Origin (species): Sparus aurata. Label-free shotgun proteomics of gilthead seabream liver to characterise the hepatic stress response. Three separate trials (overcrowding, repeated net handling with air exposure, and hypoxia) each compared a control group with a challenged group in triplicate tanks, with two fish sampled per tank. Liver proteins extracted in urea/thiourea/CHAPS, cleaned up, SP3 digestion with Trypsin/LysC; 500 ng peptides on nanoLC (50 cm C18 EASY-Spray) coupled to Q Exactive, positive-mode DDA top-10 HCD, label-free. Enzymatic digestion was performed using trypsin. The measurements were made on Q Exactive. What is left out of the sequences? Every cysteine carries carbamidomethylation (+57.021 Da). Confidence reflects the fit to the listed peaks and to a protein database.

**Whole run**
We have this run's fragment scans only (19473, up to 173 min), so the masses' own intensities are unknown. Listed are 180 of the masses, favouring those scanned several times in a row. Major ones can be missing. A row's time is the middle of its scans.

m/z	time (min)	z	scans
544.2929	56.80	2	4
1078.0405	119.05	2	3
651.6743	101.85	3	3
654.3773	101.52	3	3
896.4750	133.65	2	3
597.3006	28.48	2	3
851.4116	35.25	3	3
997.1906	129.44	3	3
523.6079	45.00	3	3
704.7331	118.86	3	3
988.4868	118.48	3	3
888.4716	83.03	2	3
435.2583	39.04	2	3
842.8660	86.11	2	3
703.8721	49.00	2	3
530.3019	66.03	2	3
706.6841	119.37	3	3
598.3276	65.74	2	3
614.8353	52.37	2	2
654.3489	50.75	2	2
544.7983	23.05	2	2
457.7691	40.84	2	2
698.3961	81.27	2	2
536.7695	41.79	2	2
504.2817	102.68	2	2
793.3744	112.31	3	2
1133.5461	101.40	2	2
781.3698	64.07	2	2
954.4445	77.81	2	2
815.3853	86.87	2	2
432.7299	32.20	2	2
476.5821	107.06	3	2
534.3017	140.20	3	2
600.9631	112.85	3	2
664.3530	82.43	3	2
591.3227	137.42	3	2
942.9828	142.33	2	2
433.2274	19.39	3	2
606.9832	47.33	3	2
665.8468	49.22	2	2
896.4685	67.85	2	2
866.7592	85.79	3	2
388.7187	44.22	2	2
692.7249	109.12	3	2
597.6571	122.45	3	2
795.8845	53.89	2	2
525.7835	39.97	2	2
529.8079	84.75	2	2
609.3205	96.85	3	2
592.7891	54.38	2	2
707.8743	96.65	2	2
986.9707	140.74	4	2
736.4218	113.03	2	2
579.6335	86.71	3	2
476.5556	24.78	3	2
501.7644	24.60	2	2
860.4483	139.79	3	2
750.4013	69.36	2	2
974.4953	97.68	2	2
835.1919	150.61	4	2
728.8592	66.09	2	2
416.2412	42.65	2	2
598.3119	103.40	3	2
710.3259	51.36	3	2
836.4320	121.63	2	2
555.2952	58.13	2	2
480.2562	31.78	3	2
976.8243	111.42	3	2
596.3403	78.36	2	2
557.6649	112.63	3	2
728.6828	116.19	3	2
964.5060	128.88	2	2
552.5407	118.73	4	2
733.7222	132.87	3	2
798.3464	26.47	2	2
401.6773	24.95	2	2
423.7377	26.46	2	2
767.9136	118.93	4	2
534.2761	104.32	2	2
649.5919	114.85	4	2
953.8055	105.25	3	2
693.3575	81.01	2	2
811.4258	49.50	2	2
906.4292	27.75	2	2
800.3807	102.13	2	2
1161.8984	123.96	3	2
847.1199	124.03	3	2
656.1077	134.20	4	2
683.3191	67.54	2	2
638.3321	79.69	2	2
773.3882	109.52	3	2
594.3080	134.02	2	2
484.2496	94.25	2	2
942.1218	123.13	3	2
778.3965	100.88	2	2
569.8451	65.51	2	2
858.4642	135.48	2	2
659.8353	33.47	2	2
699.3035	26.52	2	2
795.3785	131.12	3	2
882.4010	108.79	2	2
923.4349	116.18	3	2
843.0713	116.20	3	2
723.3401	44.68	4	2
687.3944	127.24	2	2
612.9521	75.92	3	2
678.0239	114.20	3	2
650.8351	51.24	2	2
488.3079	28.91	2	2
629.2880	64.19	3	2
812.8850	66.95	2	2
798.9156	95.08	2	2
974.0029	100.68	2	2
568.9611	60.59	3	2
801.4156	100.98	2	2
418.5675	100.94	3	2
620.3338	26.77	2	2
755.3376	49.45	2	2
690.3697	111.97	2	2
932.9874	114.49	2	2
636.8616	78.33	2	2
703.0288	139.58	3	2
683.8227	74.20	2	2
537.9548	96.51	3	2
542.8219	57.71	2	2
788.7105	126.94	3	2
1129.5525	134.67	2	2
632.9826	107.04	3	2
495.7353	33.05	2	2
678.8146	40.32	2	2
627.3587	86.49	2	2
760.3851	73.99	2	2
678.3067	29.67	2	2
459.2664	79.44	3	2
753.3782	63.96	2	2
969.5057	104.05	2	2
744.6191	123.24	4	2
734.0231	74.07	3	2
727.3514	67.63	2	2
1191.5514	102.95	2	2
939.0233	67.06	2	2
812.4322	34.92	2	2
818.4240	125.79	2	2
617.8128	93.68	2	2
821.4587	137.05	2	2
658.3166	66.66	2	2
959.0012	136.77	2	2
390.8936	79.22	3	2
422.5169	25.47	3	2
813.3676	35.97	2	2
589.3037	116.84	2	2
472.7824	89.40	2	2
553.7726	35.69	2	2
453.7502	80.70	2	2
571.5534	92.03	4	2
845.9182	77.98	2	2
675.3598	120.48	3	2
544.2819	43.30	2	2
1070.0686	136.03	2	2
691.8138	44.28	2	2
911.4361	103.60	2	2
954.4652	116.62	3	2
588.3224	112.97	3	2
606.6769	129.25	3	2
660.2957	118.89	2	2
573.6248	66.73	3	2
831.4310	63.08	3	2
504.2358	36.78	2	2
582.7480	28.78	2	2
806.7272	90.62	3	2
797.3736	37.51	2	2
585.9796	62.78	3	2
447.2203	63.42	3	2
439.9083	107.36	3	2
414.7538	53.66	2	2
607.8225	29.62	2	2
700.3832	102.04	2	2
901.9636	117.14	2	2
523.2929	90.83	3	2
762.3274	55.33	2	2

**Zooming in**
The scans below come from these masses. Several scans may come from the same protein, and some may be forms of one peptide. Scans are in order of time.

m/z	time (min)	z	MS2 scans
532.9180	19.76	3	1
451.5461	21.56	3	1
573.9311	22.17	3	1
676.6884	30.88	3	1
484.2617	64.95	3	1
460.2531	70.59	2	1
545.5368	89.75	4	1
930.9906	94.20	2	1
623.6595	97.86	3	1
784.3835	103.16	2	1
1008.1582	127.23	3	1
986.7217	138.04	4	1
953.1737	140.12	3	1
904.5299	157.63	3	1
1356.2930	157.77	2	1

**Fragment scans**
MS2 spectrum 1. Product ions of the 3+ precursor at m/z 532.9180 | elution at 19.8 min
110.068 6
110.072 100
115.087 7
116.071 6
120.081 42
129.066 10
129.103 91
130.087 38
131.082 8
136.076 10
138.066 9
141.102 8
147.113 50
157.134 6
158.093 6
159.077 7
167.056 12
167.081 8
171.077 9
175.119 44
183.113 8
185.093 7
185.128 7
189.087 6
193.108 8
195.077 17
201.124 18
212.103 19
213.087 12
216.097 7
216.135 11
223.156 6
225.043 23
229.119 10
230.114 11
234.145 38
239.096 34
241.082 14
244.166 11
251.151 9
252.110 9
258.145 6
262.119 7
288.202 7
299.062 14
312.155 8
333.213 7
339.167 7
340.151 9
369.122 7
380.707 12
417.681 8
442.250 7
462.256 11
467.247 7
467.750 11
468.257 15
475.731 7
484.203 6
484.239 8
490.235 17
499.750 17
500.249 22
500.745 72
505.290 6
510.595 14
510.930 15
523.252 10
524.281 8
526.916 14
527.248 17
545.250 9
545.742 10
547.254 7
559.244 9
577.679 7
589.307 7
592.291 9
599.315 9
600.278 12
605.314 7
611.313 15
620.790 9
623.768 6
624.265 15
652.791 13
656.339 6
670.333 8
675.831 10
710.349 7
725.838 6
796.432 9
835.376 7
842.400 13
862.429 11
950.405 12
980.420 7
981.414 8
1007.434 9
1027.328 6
Ranked matches:
1. QEVFNHNEHEVSK, 0.99
From: Pre-mRNA-processing factor 39 (PRPF39, A0A671YNW2)
Identified fragments:
m/z 110.072: immonium H
m/z 120.081: immonium F
m/z 129.103: y1-H2O
m/z 130.087: y1-NH3
m/z 147.113: y1
m/z 216.135: y2-H2O
m/z 230.114: a2
m/z 234.145: y2
m/z 241.082: b2-NH3
m/z 333.213: y3
m/z 339.167: b3-H2O
m/z 340.151: b3-NH3
m/z 462.256: y4
m/z 490.235: y8++
m/z 526.916: prec-H2O+++
m/z 527.248: prec-NH3+++
m/z 547.254: y9++
m/z 559.244: b9-H2O++
m/z 599.315: y5
m/z 600.278: b5-H2O
m/z 620.790: y10++
m/z 623.768: b10-H2O++
m/z 710.349: y6-H2O
m/z 725.838: y12-H2O++
m/z 842.400: y7
m/z 980.420: b8-H2O
m/z 981.414: b8-NH3

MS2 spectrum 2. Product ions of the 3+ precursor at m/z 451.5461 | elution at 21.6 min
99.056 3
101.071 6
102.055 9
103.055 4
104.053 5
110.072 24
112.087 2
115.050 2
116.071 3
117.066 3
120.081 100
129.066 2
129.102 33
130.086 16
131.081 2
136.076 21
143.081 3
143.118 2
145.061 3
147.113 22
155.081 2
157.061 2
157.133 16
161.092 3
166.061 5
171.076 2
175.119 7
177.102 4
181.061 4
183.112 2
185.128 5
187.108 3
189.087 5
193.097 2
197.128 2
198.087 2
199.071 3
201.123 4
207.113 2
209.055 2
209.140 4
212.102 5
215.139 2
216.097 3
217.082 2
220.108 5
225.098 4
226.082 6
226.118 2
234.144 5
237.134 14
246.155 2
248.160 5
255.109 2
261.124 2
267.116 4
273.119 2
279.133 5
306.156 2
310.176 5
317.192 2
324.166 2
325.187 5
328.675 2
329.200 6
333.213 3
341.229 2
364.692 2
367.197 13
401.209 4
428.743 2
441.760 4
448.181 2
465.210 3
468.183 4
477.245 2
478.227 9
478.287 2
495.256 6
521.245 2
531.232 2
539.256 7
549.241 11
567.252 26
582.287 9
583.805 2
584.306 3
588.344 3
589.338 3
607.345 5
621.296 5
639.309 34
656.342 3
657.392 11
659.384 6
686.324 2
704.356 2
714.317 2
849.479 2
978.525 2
Ranked matches:
1. VHSEGGFGSQGYK, 0.99
From: Phenylalanine--tRNA ligase alpha subunit (FARSA, A0A671Y4H1)
Identified fragments:
m/z 101.071: immonium Q
m/z 102.055: immonium E
m/z 110.072: immonium H
m/z 115.050: int. GG
m/z 117.066: int. GS-CO
m/z 120.081: immonium F
m/z 129.102: y1-H2O
m/z 130.086: y1-NH3
m/z 136.076: immonium Y
m/z 145.061: int. GS
m/z 147.113: y1
m/z 189.087: int. SE-CO
m/z 198.087: int. SQ-H2O
m/z 199.071: int. SE-H2O
m/z 209.140: a2
m/z 216.097: int. SQ
m/z 217.082: int. SE
m/z 225.098: int. HS
m/z 237.134: b2
m/z 255.109: int. GSQ-H2O
m/z 273.119: int. GSQ
m/z 306.156: b3-H2O
m/z 310.176: y2
m/z 324.166: b3
m/z 367.197: y3
m/z 477.245: y4-H2O
m/z 478.227: y4-NH3
m/z 495.256: y4
m/z 539.256: a6
m/z 549.241: b6-H2O
m/z 567.252: b6
m/z 582.287: y5
m/z 621.296: y6-H2O
m/z 639.309: y6
m/z 686.324: a7
m/z 714.317: b7

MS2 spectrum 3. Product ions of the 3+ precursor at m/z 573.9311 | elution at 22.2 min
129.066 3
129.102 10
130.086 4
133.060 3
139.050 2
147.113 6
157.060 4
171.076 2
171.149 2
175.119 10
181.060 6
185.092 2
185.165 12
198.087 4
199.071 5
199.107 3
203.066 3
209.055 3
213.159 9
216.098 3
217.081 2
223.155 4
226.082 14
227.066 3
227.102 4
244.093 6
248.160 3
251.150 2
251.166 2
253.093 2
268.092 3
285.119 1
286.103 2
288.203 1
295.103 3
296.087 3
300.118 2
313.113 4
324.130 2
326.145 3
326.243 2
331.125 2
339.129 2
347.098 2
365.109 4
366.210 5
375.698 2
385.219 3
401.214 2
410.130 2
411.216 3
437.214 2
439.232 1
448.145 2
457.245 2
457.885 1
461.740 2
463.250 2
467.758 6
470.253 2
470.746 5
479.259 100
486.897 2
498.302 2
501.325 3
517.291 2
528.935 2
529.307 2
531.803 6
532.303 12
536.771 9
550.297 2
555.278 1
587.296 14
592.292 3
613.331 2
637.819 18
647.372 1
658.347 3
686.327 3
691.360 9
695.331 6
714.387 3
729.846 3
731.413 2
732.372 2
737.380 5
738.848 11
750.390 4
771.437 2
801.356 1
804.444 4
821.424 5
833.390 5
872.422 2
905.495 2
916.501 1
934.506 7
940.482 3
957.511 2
Ranked matches:
1. ENSDTTDPETEGRIR, 0.99
From: Pre-mRNA-processing factor 39 (PRPF39, A0A671YNW2)
Identified fragments:
m/z 175.119: y1
m/z 199.071: int. DT-H2O
m/z 199.107: int. PE-CO
m/z 203.066: int. SD
m/z 216.098: a2
m/z 217.081: int. DT
m/z 226.082: b2-H2O
m/z 227.066: b2-NH3
m/z 227.102: int. PE
m/z 244.093: b2
m/z 251.166: y4++
m/z 288.203: y2
m/z 313.113: b3-H2O
m/z 331.125: b3
m/z 366.210: y6++
m/z 470.253: y8-H2O++
m/z 470.746: y8-NH3++
m/z 479.259: y8++
m/z 501.325: y4
m/z 536.771: y9++
m/z 587.296: y10++
m/z 637.819: y11++
m/z 686.327: y12-H2O++
m/z 695.331: y12++
m/z 714.387: y6-NH3
m/z 729.846: y13-H2O++
m/z 731.413: y6
m/z 738.848: y13++
m/z 940.482: y8-NH3
m/z 957.511: y8
Apparently also in the isolation window: IVIAHDIHTK [z=2] - y1 147.113, b2 213.159, y2 248.160, b3 326.243, y3 385.219, y4 498.302, y5 613.331, y6 750.390, y7 821.424, y8 934.506

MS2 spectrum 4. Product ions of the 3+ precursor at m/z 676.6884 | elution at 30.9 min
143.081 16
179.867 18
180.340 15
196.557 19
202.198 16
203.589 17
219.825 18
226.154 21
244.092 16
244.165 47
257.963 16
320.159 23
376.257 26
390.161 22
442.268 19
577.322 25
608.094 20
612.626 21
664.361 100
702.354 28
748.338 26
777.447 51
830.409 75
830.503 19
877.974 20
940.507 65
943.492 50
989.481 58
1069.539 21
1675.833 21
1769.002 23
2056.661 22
Ranked matches:
1. AAVGNHPVQDVYLSSNTKK, 0.90
From: Phenazine biosynthesis like protein domain containing (PBLD, A0A671YQH4)
Identified fragments:
m/z 143.081: b2
m/z 244.092: int. QD
m/z 376.257: y3
m/z 390.161: int. SSNT
m/z 664.361: y6
m/z 777.447: y7
m/z 940.507: y8
m/z 943.492: y17++
m/z 989.481: b10

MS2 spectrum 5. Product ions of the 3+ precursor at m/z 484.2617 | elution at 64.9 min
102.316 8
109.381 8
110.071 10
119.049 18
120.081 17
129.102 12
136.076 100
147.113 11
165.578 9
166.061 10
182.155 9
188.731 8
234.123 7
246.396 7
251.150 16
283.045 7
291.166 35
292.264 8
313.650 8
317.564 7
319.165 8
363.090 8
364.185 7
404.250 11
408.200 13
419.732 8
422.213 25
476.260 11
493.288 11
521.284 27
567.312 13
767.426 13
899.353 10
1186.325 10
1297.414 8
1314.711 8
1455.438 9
Ranked matches:
1. IHGNVYSLYIGSK, 0.99
From: Cytochrome P450 2F2-like (LOC115585903, A0A671VJE1)
Identified fragments:
m/z 110.071: immonium H
m/z 129.102: y1-H2O
m/z 136.076: immonium Y
m/z 147.113: y1
m/z 251.150: b2
m/z 291.166: y3
m/z 364.185: int. YSL
m/z 404.250: y4
m/z 408.200: int. HGNV
m/z 422.213: b4
m/z 493.288: a5
m/z 521.284: b5
m/z 567.312: y5
m/z 767.426: y7

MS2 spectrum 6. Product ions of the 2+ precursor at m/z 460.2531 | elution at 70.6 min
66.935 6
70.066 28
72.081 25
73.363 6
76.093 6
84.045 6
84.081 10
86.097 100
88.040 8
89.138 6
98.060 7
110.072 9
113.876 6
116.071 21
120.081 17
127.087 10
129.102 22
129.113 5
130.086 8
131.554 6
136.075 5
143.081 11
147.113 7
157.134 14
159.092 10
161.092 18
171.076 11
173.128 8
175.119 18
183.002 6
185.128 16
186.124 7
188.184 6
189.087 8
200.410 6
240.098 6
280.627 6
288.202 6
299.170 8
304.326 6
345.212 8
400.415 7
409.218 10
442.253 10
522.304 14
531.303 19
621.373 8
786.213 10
Ranked matches:
1. STSIGWLR, 0.95
From: Choline dehydrogenase (CHDH, A0A671YNX8)
Identified fragments:
m/z 86.097: immonium L/I
m/z 129.113: immonium R
m/z 159.092: immonium W
m/z 161.092: a2
m/z 171.076: b2-H2O
m/z 175.119: y1
m/z 189.087: b2
m/z 288.202: y2
m/z 531.303: y4

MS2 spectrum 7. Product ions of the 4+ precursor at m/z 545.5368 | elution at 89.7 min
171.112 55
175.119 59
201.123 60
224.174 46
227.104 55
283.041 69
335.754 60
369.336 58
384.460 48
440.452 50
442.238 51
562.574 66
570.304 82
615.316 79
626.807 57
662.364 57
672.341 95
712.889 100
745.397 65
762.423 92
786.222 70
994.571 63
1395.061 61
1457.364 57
Ranked matches:
1. QSDPEVVTALTHRPWSLSR, 0.90
From: Glycerophosphodiester phosphodiesterase 1 (GDE1, A0A671WCV3)
Identified fragments:
m/z 175.119: y1
m/z 570.304: y9++
m/z 662.364: y11++
m/z 712.889: y12++
m/z 745.397: y6
m/z 762.423: y13++

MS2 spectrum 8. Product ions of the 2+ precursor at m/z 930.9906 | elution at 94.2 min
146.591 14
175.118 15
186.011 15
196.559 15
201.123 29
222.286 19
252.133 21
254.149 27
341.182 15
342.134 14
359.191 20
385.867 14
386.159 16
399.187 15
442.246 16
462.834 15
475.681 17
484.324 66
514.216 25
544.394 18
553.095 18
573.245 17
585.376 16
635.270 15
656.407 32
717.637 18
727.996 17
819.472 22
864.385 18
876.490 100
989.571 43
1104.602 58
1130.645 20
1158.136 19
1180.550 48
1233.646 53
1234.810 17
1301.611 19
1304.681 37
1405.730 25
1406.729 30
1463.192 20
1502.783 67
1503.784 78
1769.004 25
Ranked matches:
1. LSASPTAEDLGYATPIVR, 0.99
From: Alpha-2-macroglobulin bait region domain-containing protein (LOC115568978, A0A671UBV1)
Identified fragments:
m/z 175.118: y1
m/z 201.123: b2
m/z 254.149: b3-H2O
m/z 341.182: b4-H2O
m/z 359.191: b4
m/z 399.187: int. PTAE
m/z 484.324: y4
m/z 514.216: int. PTAED
m/z 585.376: y5
m/z 656.407: y6
m/z 819.472: y7
m/z 876.490: y8
m/z 989.571: y9
m/z 1104.602: y10
m/z 1233.646: y11
m/z 1304.681: y12
m/z 1405.730: y13
m/z 1406.729: y13 13C
m/z 1502.783: y14
m/z 1503.784: y14 13C

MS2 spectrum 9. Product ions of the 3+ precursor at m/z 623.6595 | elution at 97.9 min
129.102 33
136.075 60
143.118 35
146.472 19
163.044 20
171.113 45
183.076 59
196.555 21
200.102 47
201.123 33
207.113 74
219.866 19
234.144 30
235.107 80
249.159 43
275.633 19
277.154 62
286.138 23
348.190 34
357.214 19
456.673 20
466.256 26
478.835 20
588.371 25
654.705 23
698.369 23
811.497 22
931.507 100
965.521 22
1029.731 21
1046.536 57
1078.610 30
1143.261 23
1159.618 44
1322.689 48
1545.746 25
Ranked matches:
1. AQSFIYIDPTKIEESK, 0.90
From: Alpha-2-macroglobulin bait region domain-containing protein (LOC115568978, A0A671UBV1)
Identified fragments:
m/z 129.102: y1-H2O
m/z 136.075: immonium Y
m/z 183.076: b2-NH3
m/z 200.102: b2
m/z 234.144: y2
m/z 348.190: int. SFI
m/z 466.256: y8++
m/z 698.369: int. PTKIEE
m/z 931.507: y8
m/z 1046.536: y9
m/z 1159.618: y10
m/z 1322.689: y11

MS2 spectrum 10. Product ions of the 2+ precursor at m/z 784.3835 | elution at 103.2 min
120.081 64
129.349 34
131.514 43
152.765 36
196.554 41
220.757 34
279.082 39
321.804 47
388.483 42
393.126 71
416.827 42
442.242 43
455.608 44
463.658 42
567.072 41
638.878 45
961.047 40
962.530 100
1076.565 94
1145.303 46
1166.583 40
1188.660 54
Ranked matches:
1. MM[Oxidation]NVNPTLVFETR, 0.50
2. M[Oxidation]MNVNPTLVFETR, 0.35
Localization is not certain.
From: Phenazine biosynthesis like protein domain containing (PBLD, A0A671YQH4)
Identified fragments for the first candidate:
m/z 120.081: immonium F
m/z 279.082: b2
m/z 393.126: b3
m/z 962.530: y8
m/z 1076.565: y9

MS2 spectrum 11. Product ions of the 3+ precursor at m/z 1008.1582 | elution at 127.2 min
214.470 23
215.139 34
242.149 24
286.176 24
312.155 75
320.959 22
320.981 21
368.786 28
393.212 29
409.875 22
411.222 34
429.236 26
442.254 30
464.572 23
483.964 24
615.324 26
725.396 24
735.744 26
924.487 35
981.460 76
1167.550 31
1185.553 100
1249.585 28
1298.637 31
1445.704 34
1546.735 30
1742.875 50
Ranked matches:
1. EISVVYGTTENSPVTFIGFPHDNEELK, 0.90
From: Medium-chain acyl-CoA ligase ACSF2, mitochondrial (ACSF2, A0A671Z055)
Identified fragments:
m/z 215.139: a2
m/z 286.176: int. SVV
m/z 312.155: b3-H2O
m/z 411.222: b4-H2O
m/z 429.236: b4
m/z 981.460: y8
m/z 1167.550: y10-H2O
m/z 1185.553: y10
m/z 1298.637: y11
m/z 1445.704: y12
m/z 1742.875: y15

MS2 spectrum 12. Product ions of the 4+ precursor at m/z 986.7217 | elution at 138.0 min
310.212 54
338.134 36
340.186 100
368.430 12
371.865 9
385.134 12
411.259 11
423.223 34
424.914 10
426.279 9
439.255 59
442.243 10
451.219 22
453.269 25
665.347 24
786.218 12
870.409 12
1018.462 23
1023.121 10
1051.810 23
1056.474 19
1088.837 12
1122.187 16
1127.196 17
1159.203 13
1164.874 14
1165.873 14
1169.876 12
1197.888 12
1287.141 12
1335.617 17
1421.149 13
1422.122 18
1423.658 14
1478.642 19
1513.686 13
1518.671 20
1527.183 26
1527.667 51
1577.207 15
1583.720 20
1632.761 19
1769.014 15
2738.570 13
Ranked matches: no confident match

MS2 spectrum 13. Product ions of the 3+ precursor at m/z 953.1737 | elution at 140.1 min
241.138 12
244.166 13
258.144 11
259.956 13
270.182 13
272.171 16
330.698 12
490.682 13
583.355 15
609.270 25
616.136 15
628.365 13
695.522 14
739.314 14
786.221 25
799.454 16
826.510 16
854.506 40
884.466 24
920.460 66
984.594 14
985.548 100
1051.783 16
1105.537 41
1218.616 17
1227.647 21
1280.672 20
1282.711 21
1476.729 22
Ranked matches:
1. LRVVDASIMPSIVSGNLNAPTIMMAEK, 0.90
From: Choline dehydrogenase (CHDH, A0A671YNX8)
Identified fragments:
m/z 258.144: y2-H2O
m/z 583.355: b5
m/z 609.270: y5
m/z 826.510: a8
m/z 854.506: b8
m/z 920.460: y8
m/z 985.548: b9
m/z 1105.537: y10
m/z 1218.616: y11
m/z 1282.711: b12
m/z 1476.729: y14

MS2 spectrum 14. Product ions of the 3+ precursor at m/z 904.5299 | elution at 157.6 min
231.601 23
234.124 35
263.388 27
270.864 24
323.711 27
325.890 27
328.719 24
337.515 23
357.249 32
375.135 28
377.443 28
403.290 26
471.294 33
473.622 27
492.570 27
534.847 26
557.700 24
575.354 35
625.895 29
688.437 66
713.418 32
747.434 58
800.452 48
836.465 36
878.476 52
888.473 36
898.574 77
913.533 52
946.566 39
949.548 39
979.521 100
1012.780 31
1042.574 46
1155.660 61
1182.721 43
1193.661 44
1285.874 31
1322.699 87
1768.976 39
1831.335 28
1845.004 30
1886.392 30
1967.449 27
Ranked matches:
1. NFPPGPIILPILGNILELSLENPLK, 0.90
From: Cytochrome P450 2F2-like (LOC115585903, A0A671VJE1)
Identified fragments:
m/z 234.124: a2
m/z 357.249: y3
m/z 471.294: y4
m/z 575.354: int. PPGPII
m/z 713.418: y6
m/z 800.452: y7
m/z 836.465: b8
m/z 913.533: y8
m/z 949.548: b9
m/z 1042.574: y9
m/z 1155.660: y10
Apparently also in the isolation window: GGEMIETLTMGSTTLIR [z=2] - b4 375.135, y7 747.434, y8 878.476, y9 979.521, y11 1193.661, y12 1322.699

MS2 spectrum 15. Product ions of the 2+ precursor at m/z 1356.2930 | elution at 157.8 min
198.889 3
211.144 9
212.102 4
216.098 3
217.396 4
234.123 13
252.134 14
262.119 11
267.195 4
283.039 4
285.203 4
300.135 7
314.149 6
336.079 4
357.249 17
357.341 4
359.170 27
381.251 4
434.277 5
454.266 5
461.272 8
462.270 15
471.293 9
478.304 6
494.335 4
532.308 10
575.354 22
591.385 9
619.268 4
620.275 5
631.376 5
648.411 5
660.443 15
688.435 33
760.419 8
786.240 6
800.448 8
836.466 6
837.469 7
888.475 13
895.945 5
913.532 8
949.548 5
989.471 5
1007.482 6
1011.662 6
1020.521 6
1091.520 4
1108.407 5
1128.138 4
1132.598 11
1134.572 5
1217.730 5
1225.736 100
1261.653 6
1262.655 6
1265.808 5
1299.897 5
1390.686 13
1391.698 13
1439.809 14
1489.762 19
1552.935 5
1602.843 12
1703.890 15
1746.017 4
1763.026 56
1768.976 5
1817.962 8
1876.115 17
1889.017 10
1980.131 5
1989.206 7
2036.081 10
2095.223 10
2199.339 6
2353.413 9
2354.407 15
The same neutral mass as scan 14, in a different charge state and at about the same time. The peaks in common include that scan's b8, b9, y3, y4, y7 and y8.
Ranked matches:
1. NFPPGPIILPILGNILELSLENPLK, 0.90
From: Cytochrome P450 2F2-like (LOC115585903, A0A671VJE1)
Identified fragments:
m/z 211.144: int. PI
m/z 212.102: int. NP
m/z 234.123: a2
m/z 252.134: int. PPG
m/z 262.119: b2
m/z 357.249: y3
m/z 359.170: b3
m/z 381.251: int. GPII
m/z 454.266: y4-NH3
m/z 462.270: int. PPGPI
m/z 471.293: y4
m/z 478.304: int. PGPII
m/z 575.354: int. PPGPII
m/z 591.385: int. PGPIIL
m/z 800.448: y7
m/z 836.466: b8
m/z 913.532: y8
m/z 949.548: b9
m/z 1225.736: y23++
m/z 1439.809: y13
m/z 1746.017: y16-NH3
m/z 1763.026: y16
m/z 1876.115: y17
m/z 1989.206: y18
m/z 2095.223: b20-NH3
m/z 2199.339: y20
m/z 2353.413: y22
m/z 2354.407: y22 13C

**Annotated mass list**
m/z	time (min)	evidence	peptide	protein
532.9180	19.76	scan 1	QEVFNHNEHEVSK	PRPF39
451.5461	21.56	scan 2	VHSEGGFGSQGYK	FARSA
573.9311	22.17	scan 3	ENSDTTDPETEGRIR	PRPF39
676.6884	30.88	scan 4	AAVGNHPVQDVYLSSNTKK	PBLD
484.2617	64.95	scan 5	IHGNVYSLYIGSK	Cytochrome P450 2F2-like (A0A671VJE1)
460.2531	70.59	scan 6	STSIGWLR	CHDH
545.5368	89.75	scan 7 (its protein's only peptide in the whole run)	QSDPEVVTALTHRPWSLSR	GDE1 (rests on one peptide)
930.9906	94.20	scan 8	LSASPTAEDLGYATPIVR	Alpha-2-macroglobulin bait region domain-containing protein (A0A671UBV1)
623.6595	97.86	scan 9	AQSFIYIDPTKIEESK	Alpha-2-macroglobulin bait region domain-containing protein (A0A671UBV1)
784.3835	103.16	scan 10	MM[Oxidation]NVNPTLVFETR (site uncertain)	PBLD
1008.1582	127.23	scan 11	EISVVYGTTENSPVTFIGFPHDNEELK	ACSF2
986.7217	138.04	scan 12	no label	-
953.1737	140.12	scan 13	LRVVDASIMPSIVSGNLNAPTIMMAEK	CHDH
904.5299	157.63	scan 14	NFPPGPIILPILGNILELSLENPLK	Cytochrome P450 2F2-like (A0A671VJE1)
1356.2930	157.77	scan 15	NFPPGPIILPILGNILELSLENPLK	Cytochrome P450 2F2-like (A0A671VJE1)

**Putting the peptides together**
- Scans 1 and 3: 2 peptides of Pre-mRNA-processing factor 39 (PRPF39, A0A671YNW2). These scans cover residues 284-298 and 432-444 of its 795 residues.
- Scans 4 and 10: 2 peptides of Phenazine biosynthesis like protein domain containing (PBLD, A0A671YQH4). These scans cover residues 132-144 and 180-198 of its 325 residues.
- Scans 5, 14 and 15: 2 peptides of Cytochrome P450 2F2-like (LOC115585903, A0A671VJE1). These scans cover residues 26-50 and 58-70 of its 488 residues.
- Scans 6 and 13: 2 peptides of Choline dehydrogenase (CHDH, A0A671YNX8). These scans cover residues 517-524 and 628-654 of its 682 residues.
- Scans 8 and 9: 2 peptides of Alpha-2-macroglobulin bait region domain-containing protein (LOC115568978, A0A671UBV1). These scans cover residues 1044-1059 and 1193-1210 of its 1443 residues.